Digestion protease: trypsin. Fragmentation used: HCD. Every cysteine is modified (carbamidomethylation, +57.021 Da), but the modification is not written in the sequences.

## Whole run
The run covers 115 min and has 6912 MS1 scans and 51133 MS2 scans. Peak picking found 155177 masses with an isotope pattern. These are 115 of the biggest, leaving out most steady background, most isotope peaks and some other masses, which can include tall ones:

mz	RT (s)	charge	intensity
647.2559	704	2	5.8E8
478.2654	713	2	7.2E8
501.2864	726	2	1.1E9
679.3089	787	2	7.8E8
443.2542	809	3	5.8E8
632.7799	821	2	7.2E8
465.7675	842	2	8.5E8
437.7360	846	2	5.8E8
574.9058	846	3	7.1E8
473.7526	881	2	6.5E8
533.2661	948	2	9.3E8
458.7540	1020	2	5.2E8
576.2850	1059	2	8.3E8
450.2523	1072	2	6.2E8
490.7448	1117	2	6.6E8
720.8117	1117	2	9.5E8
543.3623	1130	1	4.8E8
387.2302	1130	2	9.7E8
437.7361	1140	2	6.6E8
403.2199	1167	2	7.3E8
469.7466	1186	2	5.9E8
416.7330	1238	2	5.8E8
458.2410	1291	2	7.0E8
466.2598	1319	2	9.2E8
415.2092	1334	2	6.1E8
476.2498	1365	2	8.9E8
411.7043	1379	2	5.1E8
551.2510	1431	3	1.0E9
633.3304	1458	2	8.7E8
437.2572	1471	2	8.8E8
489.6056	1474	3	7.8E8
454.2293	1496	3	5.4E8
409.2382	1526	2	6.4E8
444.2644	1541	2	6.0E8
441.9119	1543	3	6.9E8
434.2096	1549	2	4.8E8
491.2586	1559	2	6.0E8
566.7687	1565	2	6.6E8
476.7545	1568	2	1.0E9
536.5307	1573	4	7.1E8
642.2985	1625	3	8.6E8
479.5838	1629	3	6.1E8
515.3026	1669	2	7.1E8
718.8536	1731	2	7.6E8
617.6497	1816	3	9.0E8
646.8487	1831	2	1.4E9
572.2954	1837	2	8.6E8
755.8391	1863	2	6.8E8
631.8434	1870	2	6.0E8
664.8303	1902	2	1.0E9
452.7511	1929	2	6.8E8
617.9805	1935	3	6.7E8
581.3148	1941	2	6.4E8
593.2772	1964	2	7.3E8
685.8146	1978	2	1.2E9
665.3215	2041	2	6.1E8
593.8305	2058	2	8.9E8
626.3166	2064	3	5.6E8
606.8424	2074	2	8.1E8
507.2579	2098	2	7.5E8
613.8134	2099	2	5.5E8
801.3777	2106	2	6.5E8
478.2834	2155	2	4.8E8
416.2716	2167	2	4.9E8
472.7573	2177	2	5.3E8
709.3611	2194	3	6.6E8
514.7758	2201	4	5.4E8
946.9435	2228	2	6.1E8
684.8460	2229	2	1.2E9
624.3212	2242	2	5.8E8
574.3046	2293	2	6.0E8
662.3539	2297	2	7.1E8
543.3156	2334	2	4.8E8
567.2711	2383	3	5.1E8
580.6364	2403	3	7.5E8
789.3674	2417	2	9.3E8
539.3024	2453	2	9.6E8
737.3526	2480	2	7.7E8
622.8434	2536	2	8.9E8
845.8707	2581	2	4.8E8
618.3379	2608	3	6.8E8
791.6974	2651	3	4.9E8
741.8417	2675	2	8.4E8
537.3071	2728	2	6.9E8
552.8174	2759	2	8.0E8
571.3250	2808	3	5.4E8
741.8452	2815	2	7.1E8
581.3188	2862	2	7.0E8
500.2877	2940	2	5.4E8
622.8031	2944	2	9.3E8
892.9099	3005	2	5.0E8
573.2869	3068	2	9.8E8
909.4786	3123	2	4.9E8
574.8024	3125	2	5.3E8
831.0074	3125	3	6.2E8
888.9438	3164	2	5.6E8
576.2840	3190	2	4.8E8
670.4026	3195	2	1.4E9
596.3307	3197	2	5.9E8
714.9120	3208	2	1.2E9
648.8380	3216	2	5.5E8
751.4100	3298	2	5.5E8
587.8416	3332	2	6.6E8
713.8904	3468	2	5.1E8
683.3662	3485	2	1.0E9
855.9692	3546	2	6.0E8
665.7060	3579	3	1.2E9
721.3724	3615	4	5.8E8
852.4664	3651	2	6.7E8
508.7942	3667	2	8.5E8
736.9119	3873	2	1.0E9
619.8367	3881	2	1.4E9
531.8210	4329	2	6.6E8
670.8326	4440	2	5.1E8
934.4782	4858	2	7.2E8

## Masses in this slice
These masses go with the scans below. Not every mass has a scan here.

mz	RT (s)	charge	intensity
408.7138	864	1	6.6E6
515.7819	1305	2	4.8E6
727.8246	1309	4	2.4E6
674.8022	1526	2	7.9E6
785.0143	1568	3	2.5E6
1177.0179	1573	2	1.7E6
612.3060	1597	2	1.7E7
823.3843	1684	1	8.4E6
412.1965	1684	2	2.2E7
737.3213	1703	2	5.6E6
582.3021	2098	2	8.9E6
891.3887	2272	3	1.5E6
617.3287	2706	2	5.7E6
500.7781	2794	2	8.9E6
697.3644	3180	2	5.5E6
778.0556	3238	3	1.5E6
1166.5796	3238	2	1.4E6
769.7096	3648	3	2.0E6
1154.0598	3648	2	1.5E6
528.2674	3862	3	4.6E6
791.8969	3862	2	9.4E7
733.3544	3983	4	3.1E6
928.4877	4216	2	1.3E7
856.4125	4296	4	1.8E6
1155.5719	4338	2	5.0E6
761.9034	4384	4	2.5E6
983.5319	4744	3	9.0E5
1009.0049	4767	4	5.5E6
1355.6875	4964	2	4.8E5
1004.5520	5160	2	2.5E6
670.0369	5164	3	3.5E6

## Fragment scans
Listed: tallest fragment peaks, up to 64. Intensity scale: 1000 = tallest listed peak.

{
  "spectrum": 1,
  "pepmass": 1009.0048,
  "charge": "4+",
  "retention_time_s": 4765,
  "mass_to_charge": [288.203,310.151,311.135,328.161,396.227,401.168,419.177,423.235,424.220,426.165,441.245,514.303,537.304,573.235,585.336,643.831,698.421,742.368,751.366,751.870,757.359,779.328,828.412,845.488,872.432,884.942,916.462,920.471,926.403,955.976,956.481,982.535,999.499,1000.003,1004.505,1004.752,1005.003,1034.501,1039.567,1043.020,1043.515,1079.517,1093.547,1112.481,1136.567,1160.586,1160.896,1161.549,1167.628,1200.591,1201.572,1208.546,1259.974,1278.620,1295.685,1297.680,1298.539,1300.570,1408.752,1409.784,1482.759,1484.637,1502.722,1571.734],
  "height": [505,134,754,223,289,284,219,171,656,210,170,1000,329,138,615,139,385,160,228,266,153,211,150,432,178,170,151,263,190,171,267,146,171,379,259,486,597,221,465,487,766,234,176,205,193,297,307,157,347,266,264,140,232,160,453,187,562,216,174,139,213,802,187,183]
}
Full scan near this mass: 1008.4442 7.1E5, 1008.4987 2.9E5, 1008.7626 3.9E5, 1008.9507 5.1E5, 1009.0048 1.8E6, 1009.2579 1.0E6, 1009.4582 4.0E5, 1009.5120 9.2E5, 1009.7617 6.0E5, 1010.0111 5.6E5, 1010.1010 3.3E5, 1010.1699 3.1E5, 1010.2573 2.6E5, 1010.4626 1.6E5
Ion assignments: 288.203 (y2 +IR), 514.303 (y4 +PE), 585.336 (y5 +A), 698.421 (y6 +L), 845.488 (y7 +F), 982.535 (y8 +H), 1039.567 (y9 +G), 1167.628 (y10 +Q), 1295.685 (y11 +Q), 1408.752 (y12 +I), 884.942 (y15++ +NDM), 920.471 (y16++ +A), 955.976 (y17++ +A), 999.499 (y18++ +S), 1043.020 (y19++ +S), 1200.591 (y22++ +ESV), 1093.547 (y30+++), 328.161 (b3 +QQA), 441.245 (b4 +L), 1034.501 (y19-NH3++), 310.151 (b3-H2O), 311.135 (b3-NH3), 423.235 (b4-H2O), 424.220 (b4-NH3), 537.304 (b5-NH3), 643.831 (b12-H2O++), 1502.722 (b14-NH3), 751.366 (b14-H2O++), 751.870 (b14-NH3++), 872.432 (b16-H2O++), 1004.505 (precursor-NH3++++), 956.481 (y17++ isotope), 1000.003 (y18++ isotope), 1004.752 (precursor-NH3++++ isotope), 1005.003 (precursor-NH3++++ 2nd isotope), 1043.515 (y19++ isotope)
Leading candidate: QQALIAEIANHDSQIESVSSAANDMIQQGHFLAPEIR selected as M+1
Certainty: fair
Other contenders: QQALIAEIAN(+0.98)HDSQIESVSSAANDMIQQGHFLAPEIR - speculative

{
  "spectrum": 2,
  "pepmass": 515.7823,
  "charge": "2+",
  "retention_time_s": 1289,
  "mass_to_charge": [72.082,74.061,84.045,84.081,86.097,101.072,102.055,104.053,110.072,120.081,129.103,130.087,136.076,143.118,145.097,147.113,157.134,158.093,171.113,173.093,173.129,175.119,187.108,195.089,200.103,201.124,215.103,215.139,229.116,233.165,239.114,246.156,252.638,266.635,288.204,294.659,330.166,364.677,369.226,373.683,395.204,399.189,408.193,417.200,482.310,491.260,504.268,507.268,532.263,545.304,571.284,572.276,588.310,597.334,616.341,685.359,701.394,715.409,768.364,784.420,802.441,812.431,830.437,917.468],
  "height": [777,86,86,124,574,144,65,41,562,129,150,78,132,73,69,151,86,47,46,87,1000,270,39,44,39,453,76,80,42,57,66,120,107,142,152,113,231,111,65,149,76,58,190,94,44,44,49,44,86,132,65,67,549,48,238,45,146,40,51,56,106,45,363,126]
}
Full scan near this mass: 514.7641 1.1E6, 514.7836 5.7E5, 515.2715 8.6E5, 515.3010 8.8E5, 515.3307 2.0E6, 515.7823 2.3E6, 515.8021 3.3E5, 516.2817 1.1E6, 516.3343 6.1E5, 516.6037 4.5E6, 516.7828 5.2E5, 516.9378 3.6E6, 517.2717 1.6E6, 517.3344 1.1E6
Ion assignments: 175.119 (y1 +R), 491.260 (y4 +STQ), 588.310 (y5 +P), 294.659 (y5++), 701.394 (y6 +L), 830.437 (y7 +E), 201.124 (b2 +TV), 330.166 (b3 +E), 158.093 (y1-NH3), 571.284 (y5-NH3), 812.431 (y7-H2O), 74.061 (a1), 173.129 (a2), 507.268 (precursor-NH3++), 72.082 (immonium V), 84.045 (immonium E-H2O), 86.097 (immonium L/I), 101.072 (immonium Q), 102.055 (immonium E)
Leading candidate: TVELPSTQR
Certainty: firm
Likely co-fragmented peptide: HTVGHVDSVAGLEAR/3 at m/z 516.60, with 239.114 (b2), 246.156 (y2), 395.204 (b4), 532.263 (b5), 545.304 (y5), 616.341 (y6), 715.409 (y7), 802.441 (y8), 917.468 (y9)

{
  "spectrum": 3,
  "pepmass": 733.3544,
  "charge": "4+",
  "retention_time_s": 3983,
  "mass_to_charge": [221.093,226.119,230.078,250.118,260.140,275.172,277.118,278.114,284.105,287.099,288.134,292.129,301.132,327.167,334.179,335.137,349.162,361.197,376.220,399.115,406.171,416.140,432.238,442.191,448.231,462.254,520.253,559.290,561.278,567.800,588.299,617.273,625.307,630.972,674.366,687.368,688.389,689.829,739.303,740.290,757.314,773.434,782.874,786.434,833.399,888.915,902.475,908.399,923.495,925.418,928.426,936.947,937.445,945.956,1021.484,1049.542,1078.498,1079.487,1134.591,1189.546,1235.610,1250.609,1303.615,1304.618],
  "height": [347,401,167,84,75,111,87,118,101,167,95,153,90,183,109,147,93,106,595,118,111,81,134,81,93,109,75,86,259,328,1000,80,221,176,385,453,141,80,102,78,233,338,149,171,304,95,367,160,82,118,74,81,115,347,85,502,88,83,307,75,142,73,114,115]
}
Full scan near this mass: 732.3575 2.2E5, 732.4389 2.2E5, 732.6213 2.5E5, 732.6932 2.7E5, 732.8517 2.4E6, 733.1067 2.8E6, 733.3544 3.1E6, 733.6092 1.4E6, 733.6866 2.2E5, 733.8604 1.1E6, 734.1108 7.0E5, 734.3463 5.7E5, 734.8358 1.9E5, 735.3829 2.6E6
Ion assignments: 275.172 (y3 +GAK), 376.220 (y4 +T), 588.299 (y6 +PD), 687.368 (y7 +V), 786.434 (y8 +V), 923.495 (y9 +H), 462.254 (y9++), 1134.591 (y11 +PN), 567.800 (y11++), 625.307 (y12++ +D), 689.829 (y13++ +E), 782.874 (y14++ +W), 833.399 (y15++ +T), 945.956 (y17++ +PQ), 630.972 (y17+++), 221.093 (b2 +GY), 334.179 (b3 +I), 520.253 (b4 +W), 925.418 (b8), 559.290 (y11-NH3++), 888.915 (y16-NH3++), 936.947 (y17-H2O++), 937.445 (y17-NH3++), 617.273 (b5-NH3), 908.399 (b8-NH3), 1021.484 (b9-NH3), 226.119 (internal PQ), 250.118 (internal NY-CO), 260.140 (internal TW-CO), 278.114 (internal NY), 288.134 (internal TW), 292.129 (internal YGA), 301.132 (internal WN), 327.167 (internal PQT), 335.137 (internal NYG), 349.162 (internal PNH), 406.171 (internal NYGA), 442.191 (internal PDTGA), 448.231 (internal PNHV), 757.314 (internal PQTWED)
Leading candidate: GYIWNYGALPQTWEDPNHVVPDTGAK selected as M+2
Certainty: good
Other contenders: GYIWN(+0.98)YGALPQTWEDPNHVVPDTGAK selected as M+1 - speculative

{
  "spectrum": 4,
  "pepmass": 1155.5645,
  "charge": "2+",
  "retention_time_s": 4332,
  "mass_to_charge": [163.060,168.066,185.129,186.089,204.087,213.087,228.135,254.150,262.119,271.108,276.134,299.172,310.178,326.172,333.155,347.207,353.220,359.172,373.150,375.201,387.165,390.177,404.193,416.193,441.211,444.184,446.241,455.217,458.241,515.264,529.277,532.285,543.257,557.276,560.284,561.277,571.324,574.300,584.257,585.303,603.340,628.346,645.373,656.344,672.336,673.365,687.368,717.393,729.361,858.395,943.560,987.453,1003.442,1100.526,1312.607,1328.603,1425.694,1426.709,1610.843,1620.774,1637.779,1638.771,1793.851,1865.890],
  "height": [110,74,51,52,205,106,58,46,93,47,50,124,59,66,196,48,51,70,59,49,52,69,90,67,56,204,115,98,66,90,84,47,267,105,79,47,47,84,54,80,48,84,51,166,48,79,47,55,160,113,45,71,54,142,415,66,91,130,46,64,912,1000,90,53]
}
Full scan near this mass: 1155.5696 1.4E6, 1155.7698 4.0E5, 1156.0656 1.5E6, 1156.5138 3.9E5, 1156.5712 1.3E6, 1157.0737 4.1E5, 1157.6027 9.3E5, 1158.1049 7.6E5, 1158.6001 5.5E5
Ion assignments: 310.178 (y2 +YK), 585.303 (y4 +FQ), 672.336 (y5 +S), 729.361 (y6 +G), 858.395 (y7 +E), 987.453 (y8 +E), 1100.526 (y9 +L), 1312.607 (y11 +PD), 1425.694 (y12 +I), 1637.779 (y14 +PD), 1793.851 (y16 +GV), 185.129 (b2 +IA), 299.172 (b3 +N), 446.241 (b4 +F), 574.300 (b6 +AG), 673.365 (b7 +V), 557.276 (b6-NH3), 656.344 (b7-NH3), 1620.774 (b16-H2O), 645.373 (a7), 186.089 (internal AN), 213.087 (internal PD), 228.135 (internal AGV), 254.150 (internal GVP), 262.119 (internal NF), 276.134 (internal FQ), 326.172 (internal PDI), 333.155 (internal ANF), 375.201 (internal FAGV), 390.177 (internal NFAG), 404.193 (internal ANFA), 455.217 (internal PDLE), 584.257 (internal PDLEE), 1426.709 (y12 isotope), 1638.771 (y14 isotope)
Leading candidate: IANFAGVPDIPDLEEGSFQYK
Certainty: good

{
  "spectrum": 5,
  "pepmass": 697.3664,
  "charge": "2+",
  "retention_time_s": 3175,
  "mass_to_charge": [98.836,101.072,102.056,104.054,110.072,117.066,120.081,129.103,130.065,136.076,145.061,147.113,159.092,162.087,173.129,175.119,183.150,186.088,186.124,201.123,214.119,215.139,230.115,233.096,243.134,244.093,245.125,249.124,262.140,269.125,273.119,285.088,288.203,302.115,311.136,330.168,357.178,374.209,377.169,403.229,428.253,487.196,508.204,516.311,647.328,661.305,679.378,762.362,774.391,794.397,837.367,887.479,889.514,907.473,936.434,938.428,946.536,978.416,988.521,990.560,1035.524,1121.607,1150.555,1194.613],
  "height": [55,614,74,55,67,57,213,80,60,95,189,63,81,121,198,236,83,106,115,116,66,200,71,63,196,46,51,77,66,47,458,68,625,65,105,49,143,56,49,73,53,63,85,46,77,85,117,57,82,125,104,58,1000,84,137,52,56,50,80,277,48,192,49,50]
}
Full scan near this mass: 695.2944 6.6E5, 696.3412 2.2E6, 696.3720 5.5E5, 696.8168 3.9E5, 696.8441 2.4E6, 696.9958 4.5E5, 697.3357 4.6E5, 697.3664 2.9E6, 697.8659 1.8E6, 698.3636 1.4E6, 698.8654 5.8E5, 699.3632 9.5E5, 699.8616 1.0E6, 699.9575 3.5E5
Ion assignments: 175.119 (y1 +R), 288.203 (y2 +L), 403.229 (y3 +D), 516.311 (y4 +I), 679.378 (y5 +Y), 889.514 (y7 +PI), 990.560 (y8 +T), 1121.607 (y9 +M), 145.061 (b2 +SG), 273.119 (b3 +Q), 487.196 (b5-H2O), 117.066 (a2), 245.125 (a3), 186.088 (internal GQ), 233.096 (internal MT), 374.209 (internal PIY), 101.072 (immonium Q), 104.054 (immonium M), 136.076 (immonium Y)
Leading candidate: SGQMTPIYIDLR
Certainty: good
Likely co-fragmented peptide: IENVVTEVMDDK/2 at m/z 696.34, with 147.113 (y1), 243.134 (b2), 262.140 (y2), 357.178 (b3), 377.169 (y3), 508.204 (y4), 837.367 (y7), 936.434 (y8)

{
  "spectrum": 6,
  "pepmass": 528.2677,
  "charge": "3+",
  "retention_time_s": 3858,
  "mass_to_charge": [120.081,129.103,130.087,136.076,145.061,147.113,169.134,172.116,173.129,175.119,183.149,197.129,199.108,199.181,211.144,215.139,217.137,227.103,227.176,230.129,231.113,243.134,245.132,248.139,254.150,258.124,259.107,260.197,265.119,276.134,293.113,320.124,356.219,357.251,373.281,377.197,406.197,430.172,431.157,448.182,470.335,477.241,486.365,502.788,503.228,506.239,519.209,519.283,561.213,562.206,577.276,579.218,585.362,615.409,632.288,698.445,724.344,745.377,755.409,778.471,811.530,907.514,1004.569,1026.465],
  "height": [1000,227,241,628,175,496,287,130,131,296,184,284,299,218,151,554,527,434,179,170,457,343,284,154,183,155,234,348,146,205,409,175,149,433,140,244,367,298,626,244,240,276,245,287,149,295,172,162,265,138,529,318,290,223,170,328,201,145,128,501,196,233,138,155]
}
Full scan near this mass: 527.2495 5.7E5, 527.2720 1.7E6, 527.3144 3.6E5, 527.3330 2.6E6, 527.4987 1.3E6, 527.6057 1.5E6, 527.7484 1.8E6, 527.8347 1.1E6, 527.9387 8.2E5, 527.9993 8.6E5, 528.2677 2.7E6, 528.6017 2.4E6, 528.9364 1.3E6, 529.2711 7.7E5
Ion assignments: 147.113 (y1 +K), 260.197 (y2 +I), 373.281 (y3 +L), 486.365 (y4 +L), 615.409 (y5 +E), 778.471 (y6 +Y), 907.514 (y7 +E), 1004.569 (y8 +P), 502.788 (y8++), 276.134 (b2 +QF), 448.182 (b4 +N(+0.98)G), 579.218 (b5 +M), 129.103 (y1-H2O), 130.087 (y1-NH3), 258.124 (b2-H2O), 259.107 (b2-NH3), 430.172 (b4-H2O), 431.157 (b4-NH3), 561.213 (b5-H2O), 248.139 (a2), 320.124 (internal FN(+0.98)G), 356.219 (internal ELL), 406.197 (internal YEL), 519.209 (internal PEYE), 519.283 (internal YELL), 632.288 (internal PEYEL), 745.377 (internal PEYELL), 120.081 (immonium F), 136.076 (immonium Y)
Leading candidate: QFN(+0.98)GMPEYELLIK
Certainty: good

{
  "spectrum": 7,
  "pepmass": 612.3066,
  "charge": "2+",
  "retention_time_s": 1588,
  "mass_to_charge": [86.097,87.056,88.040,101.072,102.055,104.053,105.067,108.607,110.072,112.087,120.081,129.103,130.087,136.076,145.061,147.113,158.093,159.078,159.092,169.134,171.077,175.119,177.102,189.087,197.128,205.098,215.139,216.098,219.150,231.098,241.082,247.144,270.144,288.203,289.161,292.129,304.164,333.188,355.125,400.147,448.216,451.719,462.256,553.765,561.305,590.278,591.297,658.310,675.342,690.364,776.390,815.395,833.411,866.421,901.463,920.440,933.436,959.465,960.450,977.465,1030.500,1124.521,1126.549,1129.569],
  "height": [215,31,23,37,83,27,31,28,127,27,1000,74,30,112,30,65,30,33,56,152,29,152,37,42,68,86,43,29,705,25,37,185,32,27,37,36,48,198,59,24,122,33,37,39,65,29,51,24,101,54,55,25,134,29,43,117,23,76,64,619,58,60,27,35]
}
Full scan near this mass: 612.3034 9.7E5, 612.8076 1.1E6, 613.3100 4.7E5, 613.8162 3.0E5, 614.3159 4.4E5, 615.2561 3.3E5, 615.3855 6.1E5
Ion assignments: 175.119 (y1 +R), 333.188 (y3 +SA), 561.305 (y5 +LD), 675.342 (y6 +N), 833.411 (y8 +GT), 920.440 (y9 +S), 977.465 (y10 +G), 1124.521 (y11 +F), 247.144 (b2 +VF), 304.164 (b3 +G), 448.216 (b5 +SG), 776.390 (b8 +TNL), 158.093 (y1-NH3), 658.310 (y6-NH3), 815.395 (y8-H2O), 451.719 (y9-H2O++), 959.465 (y10-H2O), 553.765 (y11-H2O++), 960.450 (b10-H2O), 219.150 (a2), 145.061 (internal GS), 159.078 (internal GT), 177.102 (internal FG-CO), 205.098 (internal FG), 216.098 (internal TN), 292.129 (internal FGS), 86.097 (immonium L/I), 87.056 (immonium N), 88.040 (immonium D), 112.087 (immonium R-NH3), 120.081 (immonium F)
Leading candidate: VFGSGTNLDSAR
Certainty: firm

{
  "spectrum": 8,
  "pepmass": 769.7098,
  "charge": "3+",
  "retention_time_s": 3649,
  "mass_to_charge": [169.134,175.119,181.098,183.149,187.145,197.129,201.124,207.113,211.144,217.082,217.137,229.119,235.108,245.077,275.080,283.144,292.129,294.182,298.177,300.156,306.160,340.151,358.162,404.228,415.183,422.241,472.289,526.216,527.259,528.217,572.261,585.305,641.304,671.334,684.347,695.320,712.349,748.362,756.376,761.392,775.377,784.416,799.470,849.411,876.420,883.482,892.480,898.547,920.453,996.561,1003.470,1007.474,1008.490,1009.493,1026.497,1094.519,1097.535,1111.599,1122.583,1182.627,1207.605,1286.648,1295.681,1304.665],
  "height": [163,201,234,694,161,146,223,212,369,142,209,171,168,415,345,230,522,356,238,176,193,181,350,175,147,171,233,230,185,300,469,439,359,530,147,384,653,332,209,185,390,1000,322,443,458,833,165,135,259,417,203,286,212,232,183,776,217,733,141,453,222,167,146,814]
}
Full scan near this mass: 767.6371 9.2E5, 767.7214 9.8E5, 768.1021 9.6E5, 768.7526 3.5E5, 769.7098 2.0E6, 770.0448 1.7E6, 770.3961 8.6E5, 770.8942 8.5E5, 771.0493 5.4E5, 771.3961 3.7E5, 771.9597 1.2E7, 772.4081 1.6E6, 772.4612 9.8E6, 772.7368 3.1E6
Ion assignments: 294.182 (y2 +FK), 422.241 (y3 +Q), 585.305 (y4 +Y), 748.362 (y5 +Y), 849.411 (y6 +T), 920.453 (y7 +A), 1007.474 (y8 +S), 1094.519 (y9 +S), 1207.605 (y10 +L), 1304.665 (y11 +P), 275.080 (b2 +NC), 528.217 (b5 +GPV), 641.304 (b6 +I), 712.349 (b7 +A), 1003.470 (b9 +YQ), 404.228 (y3-H2O), 1286.648 (y11-H2O), 695.320 (b7-NH3), 684.347 (a7), 298.177 (internal PLS)
Leading candidate: NCGPVIAYQPLSSATYYQFK
Certainty: firm

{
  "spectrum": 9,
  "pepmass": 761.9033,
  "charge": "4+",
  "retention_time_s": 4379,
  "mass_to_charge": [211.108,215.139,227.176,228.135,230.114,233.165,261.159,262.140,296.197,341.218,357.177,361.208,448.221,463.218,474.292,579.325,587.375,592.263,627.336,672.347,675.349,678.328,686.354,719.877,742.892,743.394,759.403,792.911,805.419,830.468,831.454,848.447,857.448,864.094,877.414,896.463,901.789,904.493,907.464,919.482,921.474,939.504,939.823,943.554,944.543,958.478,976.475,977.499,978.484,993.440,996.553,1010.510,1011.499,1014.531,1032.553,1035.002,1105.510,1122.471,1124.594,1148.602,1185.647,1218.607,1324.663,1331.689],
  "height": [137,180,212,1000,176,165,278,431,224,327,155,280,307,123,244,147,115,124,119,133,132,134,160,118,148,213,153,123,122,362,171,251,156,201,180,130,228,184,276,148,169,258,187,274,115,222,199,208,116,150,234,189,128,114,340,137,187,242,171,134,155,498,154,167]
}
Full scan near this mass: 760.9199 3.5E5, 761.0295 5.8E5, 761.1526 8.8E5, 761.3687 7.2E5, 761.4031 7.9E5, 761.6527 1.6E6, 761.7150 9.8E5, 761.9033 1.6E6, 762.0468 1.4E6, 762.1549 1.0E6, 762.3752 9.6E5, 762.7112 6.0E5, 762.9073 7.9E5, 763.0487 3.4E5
Ion assignments: 262.140 (y2 +DK), 448.221 (y3 +W), 675.349 (y5 +QV), 877.414 (y7 +SD), 976.475 (y8 +V), 1105.510 (y9 +E), 1218.607 (y10 +L), 1331.689 (y11 +I), 228.135 (b2 +IN), 341.218 (b3 +I), 211.108 (b2-NH3), 1185.647 (b11-NH3), 904.493 (b17-NH3++)
Leading candidate: INILVNNHGINPAFGHILEVSDQVWDK selected as M+2
Certainty: tentative
Other contenders: INILVNNHGIN(+0.98)PAFGHILEVSDQVWDK selected as M+1 - speculative

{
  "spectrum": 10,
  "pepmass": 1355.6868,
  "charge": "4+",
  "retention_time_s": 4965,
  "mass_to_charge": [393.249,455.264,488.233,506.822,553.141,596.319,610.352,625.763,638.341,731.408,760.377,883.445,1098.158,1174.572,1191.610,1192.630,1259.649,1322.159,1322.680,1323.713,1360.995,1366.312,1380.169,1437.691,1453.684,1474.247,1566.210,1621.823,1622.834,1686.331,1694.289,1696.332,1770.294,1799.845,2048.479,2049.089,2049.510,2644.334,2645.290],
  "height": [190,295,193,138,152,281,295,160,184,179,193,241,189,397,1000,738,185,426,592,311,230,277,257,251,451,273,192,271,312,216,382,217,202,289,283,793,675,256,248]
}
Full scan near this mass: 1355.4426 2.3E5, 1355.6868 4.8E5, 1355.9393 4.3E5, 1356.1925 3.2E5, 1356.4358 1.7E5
Ion assignments: -
Leading candidate: unknown

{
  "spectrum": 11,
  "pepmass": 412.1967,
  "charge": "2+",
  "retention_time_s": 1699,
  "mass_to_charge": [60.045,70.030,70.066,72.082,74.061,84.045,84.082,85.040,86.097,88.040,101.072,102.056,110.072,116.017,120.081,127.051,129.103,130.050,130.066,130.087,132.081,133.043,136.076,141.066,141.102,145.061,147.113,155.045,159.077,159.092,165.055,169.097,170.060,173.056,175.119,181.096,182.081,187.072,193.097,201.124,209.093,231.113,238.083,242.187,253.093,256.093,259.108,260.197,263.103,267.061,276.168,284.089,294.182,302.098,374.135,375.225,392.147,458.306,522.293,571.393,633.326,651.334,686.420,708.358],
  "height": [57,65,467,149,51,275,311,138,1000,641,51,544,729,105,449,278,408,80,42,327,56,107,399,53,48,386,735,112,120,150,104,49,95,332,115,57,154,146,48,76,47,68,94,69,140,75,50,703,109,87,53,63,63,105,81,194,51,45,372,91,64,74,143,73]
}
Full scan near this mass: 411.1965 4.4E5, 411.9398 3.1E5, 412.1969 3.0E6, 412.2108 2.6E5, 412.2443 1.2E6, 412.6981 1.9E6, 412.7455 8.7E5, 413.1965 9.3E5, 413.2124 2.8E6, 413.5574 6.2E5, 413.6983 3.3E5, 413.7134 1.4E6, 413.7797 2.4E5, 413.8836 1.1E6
Ion assignments: 147.113 (y1 +K), 294.182 (y2 +F), 522.293 (y4 +LD), 651.334 (y5 +E), 708.358 (y6 +G), 173.056 (b2 +DG), 302.098 (b3 +E), 129.103 (y1-H2O), 130.087 (y1-NH3), 633.326 (y5-H2O), 155.045 (b2-H2O), 284.089 (b3-H2O), 88.040 (a1), 145.061 (a2), 84.045 (immonium E-H2O), 84.082 (immonium K-NH3), 86.097 (immonium L/I), 102.056 (immonium E), 120.081 (immonium F)
Leading candidate: DGELDFK
Certainty: firm

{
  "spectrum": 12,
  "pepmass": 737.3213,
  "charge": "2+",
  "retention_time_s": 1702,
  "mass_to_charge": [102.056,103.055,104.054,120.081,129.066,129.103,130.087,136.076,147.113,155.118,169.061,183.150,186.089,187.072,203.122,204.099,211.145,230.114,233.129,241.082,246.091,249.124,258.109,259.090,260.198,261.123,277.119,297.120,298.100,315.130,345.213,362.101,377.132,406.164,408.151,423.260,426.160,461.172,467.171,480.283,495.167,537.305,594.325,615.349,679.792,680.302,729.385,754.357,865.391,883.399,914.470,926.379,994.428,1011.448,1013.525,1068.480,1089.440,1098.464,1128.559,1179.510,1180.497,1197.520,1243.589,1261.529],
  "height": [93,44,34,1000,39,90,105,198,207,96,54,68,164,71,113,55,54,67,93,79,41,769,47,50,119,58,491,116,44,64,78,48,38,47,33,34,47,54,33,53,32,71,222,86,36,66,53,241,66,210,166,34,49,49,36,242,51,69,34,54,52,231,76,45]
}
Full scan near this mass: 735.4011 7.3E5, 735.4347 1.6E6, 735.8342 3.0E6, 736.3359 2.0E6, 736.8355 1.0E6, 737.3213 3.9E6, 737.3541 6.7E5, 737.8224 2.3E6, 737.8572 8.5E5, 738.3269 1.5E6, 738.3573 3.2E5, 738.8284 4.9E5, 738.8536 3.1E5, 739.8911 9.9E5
Ion assignments: 147.113 (y1 +K), 260.198 (y2 +L), 423.260 (y3 +Y), 480.283 (y4 +G), 537.305 (y5 +G), 594.325 (y6 +G), 754.357 (y7 +C), 883.399 (y8 +E), 1068.480 (y10 +GQ), 1197.520 (y11 +E), 277.119 (b2 +FE), 406.164 (b3 +E), 129.103 (y1-H2O), 130.087 (y1-NH3), 865.391 (y8-H2O), 994.428 (y9-NH3), 1179.510 (y11-H2O), 1180.497 (y11-NH3), 249.124 (a2), 169.061 (internal EG-H2O), 186.089 (internal GQ), 187.072 (internal EG), 230.114 (internal QE-CO), 258.109 (internal QE), 297.120 (internal EGQ-H2O), 315.130 (internal EGQ), 102.056 (immonium E), 120.081 (immonium F), 136.076 (immonium Y)
Leading candidate: FEEGQECGGGYLK
Certainty: firm

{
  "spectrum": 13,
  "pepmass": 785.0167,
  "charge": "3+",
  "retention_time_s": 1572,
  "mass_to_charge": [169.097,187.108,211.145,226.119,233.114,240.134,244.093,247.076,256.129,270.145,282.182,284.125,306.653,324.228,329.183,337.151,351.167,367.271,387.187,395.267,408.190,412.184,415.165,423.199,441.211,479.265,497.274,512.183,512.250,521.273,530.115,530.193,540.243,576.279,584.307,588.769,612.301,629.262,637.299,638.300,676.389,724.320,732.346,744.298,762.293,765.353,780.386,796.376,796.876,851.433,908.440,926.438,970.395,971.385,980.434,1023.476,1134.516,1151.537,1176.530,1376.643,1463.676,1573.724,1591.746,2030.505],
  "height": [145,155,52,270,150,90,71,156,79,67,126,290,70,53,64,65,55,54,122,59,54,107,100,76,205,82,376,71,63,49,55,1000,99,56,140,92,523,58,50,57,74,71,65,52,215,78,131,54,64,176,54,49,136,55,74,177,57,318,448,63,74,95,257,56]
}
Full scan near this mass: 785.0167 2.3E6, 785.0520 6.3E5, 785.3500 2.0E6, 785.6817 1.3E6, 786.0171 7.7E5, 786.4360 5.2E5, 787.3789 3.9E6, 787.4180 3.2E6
Ion assignments: 233.114 (y2 +VD), 762.293 (y7), 387.187 (b3 +KEE), 612.301 (b5 +PQ), 306.653 (b5++), 780.386 (b7 +PA), 851.433 (b8 +A), 908.440 (b9 +G), 1023.476 (b10 +D), 512.250 (b10++), 1151.537 (b11 +Q), 576.279 (b11++), 1376.643 (b13 +PQ), 1463.676 (b14 +S), 732.346 (b14++), 1591.746 (b15 +Q), 796.376 (b15++), 744.298 (y7-H2O), 240.134 (b2-H2O), 1134.516 (b11-NH3), 1573.724 (b15-H2O), 584.307 (a5), 244.093 (internal AGD), 284.125 (internal PGE), 412.184 (internal QPGE), 415.165 (internal PGEM), 441.211 (internal QPQS), 530.193 (internal PGEMD), 540.243 (internal PAAGDQ), 629.262 (internal PGEMDV), 796.876 (b15++ isotope)
Leading candidate: KEEPQPAAGDQPQSQPGEMDVD
Certainty: firm
Likely co-fragmented peptide: APILPGNEATAQCTK/2 at m/z 785.90, with 169.097 (b2), 282.182 (b3), 395.267 (b4), 408.190 (y3), 1176.530 (y11)

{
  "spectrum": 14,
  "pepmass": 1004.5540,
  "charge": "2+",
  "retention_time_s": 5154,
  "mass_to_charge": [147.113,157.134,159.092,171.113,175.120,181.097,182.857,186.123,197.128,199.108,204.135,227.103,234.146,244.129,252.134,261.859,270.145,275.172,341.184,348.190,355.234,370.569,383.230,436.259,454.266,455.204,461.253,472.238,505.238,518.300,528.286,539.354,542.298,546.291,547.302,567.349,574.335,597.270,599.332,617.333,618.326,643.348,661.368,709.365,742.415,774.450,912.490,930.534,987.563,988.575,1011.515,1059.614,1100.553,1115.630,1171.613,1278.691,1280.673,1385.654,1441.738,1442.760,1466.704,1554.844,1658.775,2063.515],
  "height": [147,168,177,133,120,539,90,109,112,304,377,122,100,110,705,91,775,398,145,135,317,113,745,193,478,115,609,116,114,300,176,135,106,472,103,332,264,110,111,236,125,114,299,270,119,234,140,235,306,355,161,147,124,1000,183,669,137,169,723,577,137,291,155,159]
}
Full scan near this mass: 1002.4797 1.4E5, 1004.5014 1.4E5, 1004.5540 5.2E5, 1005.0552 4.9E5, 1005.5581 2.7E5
Ion assignments: 147.113 (y1 +K), 204.135 (y2 +G), 275.172 (y3 +A), 461.253 (y4 +W), 574.335 (y5 +L), 661.368 (y6 +S), 774.450 (y7 +L), 930.534 (y9 +GV), 987.563 (y10 +G), 1115.630 (y12 +GA), 1278.691 (y13 +Y), 1441.738 (y14 +Y), 1554.844 (y15 +L), 912.490 (y18++ +PTA), 383.230 (b4), 454.266 (b5 +A), 567.349 (b6 +L), 186.123 (y2-H2O), 643.348 (y6-H2O), 436.259 (b5-H2O), 157.134 (a2), 355.234 (a4), 539.354 (a6), 171.113 (internal PT-CO), 181.097 (internal PT-H2O), 199.108 (internal PT), 252.134 (internal PTA-H2O), 270.145 (internal PTA), 348.190 (internal ALY), 546.291 (internal PTALY), 159.092 (immonium W), 988.575 (y10 isotope)
Leading candidate: ALPTALYYGAGGVLSLWAGK
Certainty: firm

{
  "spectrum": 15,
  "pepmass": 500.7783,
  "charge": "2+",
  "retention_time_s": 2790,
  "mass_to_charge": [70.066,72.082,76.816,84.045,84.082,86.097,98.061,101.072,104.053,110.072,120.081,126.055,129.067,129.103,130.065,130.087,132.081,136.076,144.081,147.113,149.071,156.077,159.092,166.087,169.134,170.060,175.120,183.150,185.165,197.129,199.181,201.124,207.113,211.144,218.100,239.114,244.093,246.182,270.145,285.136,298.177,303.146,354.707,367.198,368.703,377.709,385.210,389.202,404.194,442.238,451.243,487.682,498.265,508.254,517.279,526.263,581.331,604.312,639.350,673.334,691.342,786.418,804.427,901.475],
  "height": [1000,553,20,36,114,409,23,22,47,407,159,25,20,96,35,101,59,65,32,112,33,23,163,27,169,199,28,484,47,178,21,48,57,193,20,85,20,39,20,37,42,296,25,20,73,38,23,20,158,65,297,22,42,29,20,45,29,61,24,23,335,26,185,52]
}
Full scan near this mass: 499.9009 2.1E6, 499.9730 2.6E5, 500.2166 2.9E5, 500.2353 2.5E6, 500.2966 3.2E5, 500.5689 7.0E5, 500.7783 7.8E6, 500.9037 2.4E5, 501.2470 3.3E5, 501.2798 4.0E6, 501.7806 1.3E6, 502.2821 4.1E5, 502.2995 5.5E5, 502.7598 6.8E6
Ion assignments: 166.087 (y1 +F), 303.146 (y2 +H), 404.194 (y3 +T), 517.279 (y4 +I), 604.312 (y5 +S), 691.342 (y6 +S), 804.427 (y7 +L), 901.475 (y8 +P), 451.243 (y8++), 197.129 (b2 +VP), 285.136 (y2-H2O), 673.334 (y6-H2O), 786.418 (y7-H2O), 442.238 (y8-H2O++), 169.134 (a2), 183.150 (internal PL-CO), 201.124 (internal LS), 211.144 (internal PL), 239.114 (internal TH), 298.177 (internal PLS), 385.210 (internal PLSS), 389.202 (internal SSIT), 70.066 (immonium P), 72.082 (immonium V), 86.097 (immonium L/I), 110.072 (immonium H), 120.081 (immonium F)
Leading candidate: VPLSSITHF
Certainty: firm

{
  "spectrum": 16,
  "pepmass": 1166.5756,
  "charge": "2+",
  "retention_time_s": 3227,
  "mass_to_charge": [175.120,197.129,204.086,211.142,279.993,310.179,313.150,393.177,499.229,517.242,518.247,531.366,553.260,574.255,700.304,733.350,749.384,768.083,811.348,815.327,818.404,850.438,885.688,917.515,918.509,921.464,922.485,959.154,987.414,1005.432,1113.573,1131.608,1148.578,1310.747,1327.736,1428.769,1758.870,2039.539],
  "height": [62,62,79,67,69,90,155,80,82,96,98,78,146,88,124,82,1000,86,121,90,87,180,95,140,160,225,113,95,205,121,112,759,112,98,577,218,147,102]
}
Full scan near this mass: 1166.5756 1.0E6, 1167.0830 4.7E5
Ion assignments: 310.179 (y2 +YK), 553.260 (y4 +NE), 749.384 (y6 +PV), 850.438 (y7 +T), 921.464 (y8 +A), 1131.608 (y10 +PL), 1327.736 (y12 +PV), 1428.769 (y13 +T), 1758.870 (y17), 517.242 (b5), 574.255 (b6 +G), 1005.432 (b11), 1113.573 (y10-H2O), 313.150 (b4-H2O), 499.229 (b5-H2O), 700.304 (b8-H2O), 815.327 (b9-H2O), 987.414 (b11-H2O), 197.129 (internal PV)
Leading candidate: TGTAWGSGDATPVPLATPVNEYK
Certainty: good

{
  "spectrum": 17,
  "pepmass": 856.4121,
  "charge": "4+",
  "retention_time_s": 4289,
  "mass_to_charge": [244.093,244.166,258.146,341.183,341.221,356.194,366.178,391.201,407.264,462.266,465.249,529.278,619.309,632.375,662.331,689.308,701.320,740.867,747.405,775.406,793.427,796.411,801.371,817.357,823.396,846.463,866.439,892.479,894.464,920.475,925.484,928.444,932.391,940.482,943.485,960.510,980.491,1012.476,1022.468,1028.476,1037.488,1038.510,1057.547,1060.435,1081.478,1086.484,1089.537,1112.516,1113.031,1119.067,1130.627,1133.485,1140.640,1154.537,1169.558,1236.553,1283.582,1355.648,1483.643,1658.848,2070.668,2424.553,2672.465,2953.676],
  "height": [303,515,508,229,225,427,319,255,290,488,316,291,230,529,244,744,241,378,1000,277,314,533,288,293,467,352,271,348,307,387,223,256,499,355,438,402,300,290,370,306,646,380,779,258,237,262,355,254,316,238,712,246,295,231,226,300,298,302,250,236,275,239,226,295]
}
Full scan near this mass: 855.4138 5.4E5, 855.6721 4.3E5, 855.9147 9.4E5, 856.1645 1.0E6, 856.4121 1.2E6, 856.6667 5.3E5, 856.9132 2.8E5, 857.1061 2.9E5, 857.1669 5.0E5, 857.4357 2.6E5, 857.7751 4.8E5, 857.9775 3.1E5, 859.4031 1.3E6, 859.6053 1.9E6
Ion assignments: 244.166 (y2 +PK), 689.308 (y6), 817.357 (y7 +Q), 932.391 (y8 +D), 1060.435 (y9 +Q), 1037.488 (y19++), 258.146 (b3 +SGI), 823.396 (b8), 341.183 (y3-NH3), 1028.476 (y19-H2O++)
Leading candidate: SGIFPTGYPNAELPPLVSTNSFAQDQGNCNPK selected as M+2
Certainty: fair
Other contenders: SGIFPTGYPN(+0.98)AELPPLVSTNSFAQDQGNCNPK selected as M+1 - speculative

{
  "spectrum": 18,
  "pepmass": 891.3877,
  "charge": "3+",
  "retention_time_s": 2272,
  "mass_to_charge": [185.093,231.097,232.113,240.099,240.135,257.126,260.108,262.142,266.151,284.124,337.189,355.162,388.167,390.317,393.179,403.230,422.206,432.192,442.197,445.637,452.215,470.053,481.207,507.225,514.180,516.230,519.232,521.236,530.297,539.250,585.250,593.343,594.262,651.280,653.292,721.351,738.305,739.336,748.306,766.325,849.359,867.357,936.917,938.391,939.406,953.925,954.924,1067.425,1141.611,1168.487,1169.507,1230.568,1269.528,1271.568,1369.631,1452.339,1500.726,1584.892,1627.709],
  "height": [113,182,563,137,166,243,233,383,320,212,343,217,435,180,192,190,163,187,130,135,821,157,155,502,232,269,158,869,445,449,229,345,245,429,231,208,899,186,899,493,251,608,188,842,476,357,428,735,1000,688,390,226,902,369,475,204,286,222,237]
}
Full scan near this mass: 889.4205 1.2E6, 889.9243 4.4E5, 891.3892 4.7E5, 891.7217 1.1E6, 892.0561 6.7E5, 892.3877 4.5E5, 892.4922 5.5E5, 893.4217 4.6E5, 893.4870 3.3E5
Ion assignments: 262.142 (y2 +DK), 393.179 (y3 +M), 507.225 (y4 +N), 594.262 (y5 +S), 651.280 (y6 +G), 738.305 (y7 +S), 867.357 (y8 +E), 938.391 (y9 +A), 1067.425 (y10 +E), 1168.487 (y11 +T), 1269.528 (y12 +T), 953.925 (y19++), 260.108 (b2 +CV), 388.167 (b3 +Q), 516.230 (b4 +Q), 766.325 (b6 +SY), 849.359 (y8-H2O), 585.250 (b5-H2O), 748.306 (b6-H2O), 232.113 (a2), 231.097 (internal TE), 240.135 (internal PAA), 257.126 (internal QQ), 266.151 (internal PPA), 337.189 (internal PPAA), 355.162 (internal PAAD), 442.197 (internal PAADS), 452.215 (internal PPAAD), 539.250 (internal PPAADS)
Leading candidate: CVQQSYPPAADSVTTEAESGSNMDK
Certainty: firm

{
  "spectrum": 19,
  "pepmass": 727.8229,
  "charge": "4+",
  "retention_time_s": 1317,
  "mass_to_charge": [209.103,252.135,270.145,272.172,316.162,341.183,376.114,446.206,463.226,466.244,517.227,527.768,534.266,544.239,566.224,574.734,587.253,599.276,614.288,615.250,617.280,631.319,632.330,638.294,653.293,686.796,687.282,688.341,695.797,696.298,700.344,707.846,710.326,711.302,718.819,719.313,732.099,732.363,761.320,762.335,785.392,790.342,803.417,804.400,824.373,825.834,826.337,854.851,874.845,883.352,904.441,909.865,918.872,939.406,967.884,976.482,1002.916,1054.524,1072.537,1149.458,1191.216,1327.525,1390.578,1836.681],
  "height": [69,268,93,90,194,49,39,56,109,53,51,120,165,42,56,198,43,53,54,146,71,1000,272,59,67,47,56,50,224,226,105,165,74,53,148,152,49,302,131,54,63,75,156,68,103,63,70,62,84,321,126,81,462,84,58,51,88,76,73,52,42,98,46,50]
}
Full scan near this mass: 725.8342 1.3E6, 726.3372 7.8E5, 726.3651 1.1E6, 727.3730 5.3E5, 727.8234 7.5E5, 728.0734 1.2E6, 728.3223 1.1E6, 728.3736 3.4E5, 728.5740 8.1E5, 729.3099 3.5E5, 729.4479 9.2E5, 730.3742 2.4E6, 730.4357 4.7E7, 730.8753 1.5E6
Ion assignments: 463.226 (y4), 534.266 (y5 +A), 631.319 (y6 +P), 316.162 (y6++), 732.363 (y7 +T), 803.417 (y8 +A), 904.441 (y9 +T), 1072.537 (y11 +PA), 824.373 (y16++), 653.293 (b5), 790.342 (b6 +H), 517.227 (b8++ +EN), 574.734 (b9++ +D), 1390.578 (b11 +IE), 695.797 (b11++), 761.320 (b12++ +M), 825.834 (b13++ +E), 883.352 (b14++ +D), 918.872 (b15++ +A), 1002.916 (b17++ +PA), 446.206 (y4-NH3), 614.288 (y6-NH3), 785.392 (y8-H2O), 1054.524 (y11-H2O), 527.768 (y11-H2O++), 566.224 (b9-NH3++), 686.796 (b11-H2O++), 687.282 (b11-NH3++), 874.845 (b14-NH3++), 909.865 (b15-H2O++), 252.135 (internal PAT-H2O), 270.145 (internal PAT), 341.183 (internal APAT), 696.298 (b11++ isotope), 826.337 (b13++ isotope)
Leading candidate: KEEEHHENDIEMEDAPATATPASSNR
Certainty: firm

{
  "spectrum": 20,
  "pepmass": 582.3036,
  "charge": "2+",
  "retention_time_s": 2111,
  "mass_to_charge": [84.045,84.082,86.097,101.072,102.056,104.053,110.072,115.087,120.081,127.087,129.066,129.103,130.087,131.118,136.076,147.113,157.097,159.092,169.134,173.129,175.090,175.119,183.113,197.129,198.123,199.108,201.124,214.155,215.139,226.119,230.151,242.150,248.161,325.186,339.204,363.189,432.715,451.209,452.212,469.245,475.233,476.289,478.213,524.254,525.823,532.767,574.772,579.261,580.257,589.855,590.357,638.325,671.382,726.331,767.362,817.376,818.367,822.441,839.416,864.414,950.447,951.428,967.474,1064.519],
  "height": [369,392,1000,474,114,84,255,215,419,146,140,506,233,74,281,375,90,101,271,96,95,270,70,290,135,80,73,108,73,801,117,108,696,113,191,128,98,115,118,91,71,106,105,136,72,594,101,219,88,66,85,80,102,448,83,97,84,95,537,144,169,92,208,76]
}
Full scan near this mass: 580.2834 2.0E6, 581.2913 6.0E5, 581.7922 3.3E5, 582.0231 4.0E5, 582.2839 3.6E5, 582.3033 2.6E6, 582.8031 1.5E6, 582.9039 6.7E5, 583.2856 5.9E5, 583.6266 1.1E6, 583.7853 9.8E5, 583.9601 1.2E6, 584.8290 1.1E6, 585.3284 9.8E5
Ion assignments: 147.113 (y1 +K), 248.161 (y2 +T), 363.189 (y3 +D), 478.213 (y4 +D), 579.261 (y5 +T), 726.331 (y6 +F), 839.416 (y7 +I), 967.474 (y8 +Q), 1064.519 (y9 +P), 532.767 (y9++), 197.129 (b2 +VP), 325.186 (b3 +Q), 129.103 (y1-H2O), 130.087 (y1-NH3), 230.151 (y2-H2O), 950.447 (y8-NH3), 475.233 (y8-H2O++), 524.254 (y9-NH3++), 169.134 (a2), 198.123 (internal PQ-CO), 214.155 (internal QI-CO), 226.119 (internal PQ), 242.150 (internal QI), 339.204 (internal PQI), 84.045 (immonium Q-NH3), 84.082 (immonium K-NH3), 86.097 (immonium L/I), 101.072 (immonium Q), 120.081 (immonium F)
Leading candidate: VPQIFTDDTK
Certainty: firm

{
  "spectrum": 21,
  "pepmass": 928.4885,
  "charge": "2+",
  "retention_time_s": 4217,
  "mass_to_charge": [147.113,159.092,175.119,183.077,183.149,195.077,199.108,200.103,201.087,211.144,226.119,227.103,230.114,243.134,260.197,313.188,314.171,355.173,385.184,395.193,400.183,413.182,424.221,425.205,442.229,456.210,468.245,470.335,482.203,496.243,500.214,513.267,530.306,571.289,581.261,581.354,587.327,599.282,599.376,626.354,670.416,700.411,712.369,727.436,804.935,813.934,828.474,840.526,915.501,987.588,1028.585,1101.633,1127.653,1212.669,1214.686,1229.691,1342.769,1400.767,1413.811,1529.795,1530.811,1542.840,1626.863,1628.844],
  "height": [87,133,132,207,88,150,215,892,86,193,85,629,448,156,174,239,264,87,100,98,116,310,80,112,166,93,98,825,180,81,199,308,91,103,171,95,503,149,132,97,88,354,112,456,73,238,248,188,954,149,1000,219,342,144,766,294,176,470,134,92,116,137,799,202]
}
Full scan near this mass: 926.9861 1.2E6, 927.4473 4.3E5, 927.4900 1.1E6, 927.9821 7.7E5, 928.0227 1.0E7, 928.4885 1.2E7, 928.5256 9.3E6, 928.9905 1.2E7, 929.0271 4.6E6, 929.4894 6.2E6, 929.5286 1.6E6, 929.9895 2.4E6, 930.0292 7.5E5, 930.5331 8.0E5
Ion assignments: 175.119 (y1 +R), 530.306 (y4 +NQL), 587.327 (y5 +G), 700.411 (y6 +I), 828.474 (y7 +Q), 915.501 (y8 +S), 1028.585 (y9 +L), 1127.653 (y10 +V), 1214.686 (y11 +S), 1400.767 (y12 +W), 1626.863 (y14 +PE), 813.934 (y14++), 230.114 (b2 +TQ), 456.210 (b4 +PE), 804.935 (y14-H2O++), 199.108 (internal PE-CO), 226.119 (internal QP), 227.103 (internal PE), 413.182 (internal PEW), 500.214 (internal PEWS), 599.282 (internal PEWSV), 712.369 (internal PEWSVL), 159.092 (immonium W)
Leading candidate: TQPEWSVLSQIGNQLR
Certainty: firm

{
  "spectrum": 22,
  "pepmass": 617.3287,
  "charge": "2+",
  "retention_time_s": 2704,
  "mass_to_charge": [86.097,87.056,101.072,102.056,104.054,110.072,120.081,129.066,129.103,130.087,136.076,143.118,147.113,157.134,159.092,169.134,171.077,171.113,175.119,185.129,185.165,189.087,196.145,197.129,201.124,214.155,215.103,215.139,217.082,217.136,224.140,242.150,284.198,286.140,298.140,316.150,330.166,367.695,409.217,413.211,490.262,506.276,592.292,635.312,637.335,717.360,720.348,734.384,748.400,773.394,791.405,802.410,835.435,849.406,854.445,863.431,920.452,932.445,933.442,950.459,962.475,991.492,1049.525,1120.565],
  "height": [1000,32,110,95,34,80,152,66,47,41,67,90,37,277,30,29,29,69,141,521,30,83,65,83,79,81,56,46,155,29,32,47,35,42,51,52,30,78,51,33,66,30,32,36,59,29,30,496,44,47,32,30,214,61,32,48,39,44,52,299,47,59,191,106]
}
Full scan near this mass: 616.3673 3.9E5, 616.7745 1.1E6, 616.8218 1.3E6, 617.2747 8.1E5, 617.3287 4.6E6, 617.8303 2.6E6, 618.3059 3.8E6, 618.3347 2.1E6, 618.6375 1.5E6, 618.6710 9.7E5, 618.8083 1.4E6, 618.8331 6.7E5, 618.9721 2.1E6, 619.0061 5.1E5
Ion assignments: 175.119 (y1 +R), 490.262 (y4 +SVE), 637.335 (y5 +F), 734.384 (y6 +P), 367.695 (y6++), 835.435 (y7 +T), 950.459 (y8 +D), 1049.525 (y9 +V), 1120.565 (y10 +A), 185.129 (b2 +IA), 284.198 (b3 +V), 717.360 (y6-NH3), 409.217 (y7-H2O++), 932.445 (y8-H2O), 157.134 (a2), 143.118 (internal AV-CO), 171.113 (internal AV), 189.087 (internal DT-CO), 215.103 (internal VD), 217.082 (internal DT), 286.140 (internal AVD), 298.140 (internal VDT-H2O), 316.150 (internal VDT), 86.097 (immonium L/I), 102.056 (immonium E), 120.081 (immonium F), 933.442 (y8-H2O isotope)
Leading candidate: IAVDTPFSVER
Certainty: firm

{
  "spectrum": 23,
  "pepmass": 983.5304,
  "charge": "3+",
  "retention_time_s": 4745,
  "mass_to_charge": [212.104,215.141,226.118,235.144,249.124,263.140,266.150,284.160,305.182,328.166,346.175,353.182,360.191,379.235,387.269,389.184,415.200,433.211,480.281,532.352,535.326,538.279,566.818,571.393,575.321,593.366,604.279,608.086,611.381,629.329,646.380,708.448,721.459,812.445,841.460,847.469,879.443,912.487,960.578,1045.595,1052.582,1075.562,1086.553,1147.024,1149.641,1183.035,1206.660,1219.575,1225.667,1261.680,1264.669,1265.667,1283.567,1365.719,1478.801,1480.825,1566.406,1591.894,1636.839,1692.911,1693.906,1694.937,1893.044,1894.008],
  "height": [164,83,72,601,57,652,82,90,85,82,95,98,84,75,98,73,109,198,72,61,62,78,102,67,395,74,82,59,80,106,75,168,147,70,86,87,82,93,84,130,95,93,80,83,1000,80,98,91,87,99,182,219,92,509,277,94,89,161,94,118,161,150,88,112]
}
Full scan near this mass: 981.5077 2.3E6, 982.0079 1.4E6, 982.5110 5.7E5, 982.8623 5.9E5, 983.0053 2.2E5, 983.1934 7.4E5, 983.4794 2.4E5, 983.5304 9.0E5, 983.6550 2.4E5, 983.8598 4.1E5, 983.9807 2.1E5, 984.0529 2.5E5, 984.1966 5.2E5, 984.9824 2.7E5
Ion assignments: 387.269 (y3 +LVR), 571.393 (y5 +AL), 708.448 (y6 +H), 1052.582 (y9 +TNE), 1149.641 (y10 +P), 575.321 (y10++), 1264.669 (y11 +D), 1365.719 (y12 +T), 1478.801 (y13 +I), 1591.894 (y14 +L), 1692.911 (y15 +T), 1893.044 (y17 +SI), 263.140 (b2 +VY), 566.818 (y10-NH3++), 235.144 (a2), 215.141 (internal IT), 249.124 (internal TF), 266.150 (internal SPV-H2O), 284.160 (internal SPV), 328.166 (internal PTF-H2O), 346.175 (internal PTF), 433.211 (internal PTFS), 611.381 (internal PVSITL), 629.329 (internal PTFSPV), 1265.667 (y11 isotope), 1693.906 (y15 isotope)
Leading candidate: VYYPTFSPVSITLITDPTNEHALLVR selected as M+2
Certainty: good

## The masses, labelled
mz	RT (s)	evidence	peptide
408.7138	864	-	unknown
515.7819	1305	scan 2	TVELPSTQR
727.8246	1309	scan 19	KEEEHHENDIEMEDAPATATPASSNR
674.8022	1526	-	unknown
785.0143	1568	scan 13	KEEPQPAAGDQPQSQPGEMDVD
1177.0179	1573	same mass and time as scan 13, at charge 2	KEEPQPAAGDQPQSQPGEMDVD
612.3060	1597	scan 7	VFGSGTNLDSAR
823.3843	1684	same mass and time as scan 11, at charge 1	DGELDFK
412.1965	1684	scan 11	DGELDFK
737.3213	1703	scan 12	FEEGQECGGGYLK
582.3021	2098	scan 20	VPQIFTDDTK
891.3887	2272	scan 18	CVQQSYPPAADSVTTEAESGSNMDK
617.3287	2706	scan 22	IAVDTPFSVER
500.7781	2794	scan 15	VPLSSITHF
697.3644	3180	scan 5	SGQMTPIYIDLR
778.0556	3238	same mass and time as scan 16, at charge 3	TGTAWGSGDATPVPLATPVNEYK
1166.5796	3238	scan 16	TGTAWGSGDATPVPLATPVNEYK
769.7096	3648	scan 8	NCGPVIAYQPLSSATYYQFK
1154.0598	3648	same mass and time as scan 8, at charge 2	NCGPVIAYQPLSSATYYQFK
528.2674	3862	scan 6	QFN(+0.98)GMPEYELLIK
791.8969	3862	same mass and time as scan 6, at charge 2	QFN(+0.98)GMPEYELLIK
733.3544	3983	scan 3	GYIWNYGALPQTWEDPNHVVPDTGAK selected as M+2
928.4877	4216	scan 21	TQPEWSVLSQIGNQLR
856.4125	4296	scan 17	SGIFPTGYPNAELPPLVSTNSFAQDQGNCNPK selected as M+2 (uncertain)
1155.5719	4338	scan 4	IANFAGVPDIPDLEEGSFQYK
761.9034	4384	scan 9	INILVNNHGINPAFGHILEVSDQVWDK selected as M+2 (uncertain)
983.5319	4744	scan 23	VYYPTFSPVSITLITDPTNEHALLVR selected as M+2
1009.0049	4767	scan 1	QQALIAEIANHDSQIESVSSAANDMIQQGHFLAPEIR selected as M+1 (modification uncertain)
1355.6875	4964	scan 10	unknown
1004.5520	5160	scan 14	ALPTALYYGAGGVLSLWAGK
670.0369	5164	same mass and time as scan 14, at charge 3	ALPTALYYGAGGVLSLWAGK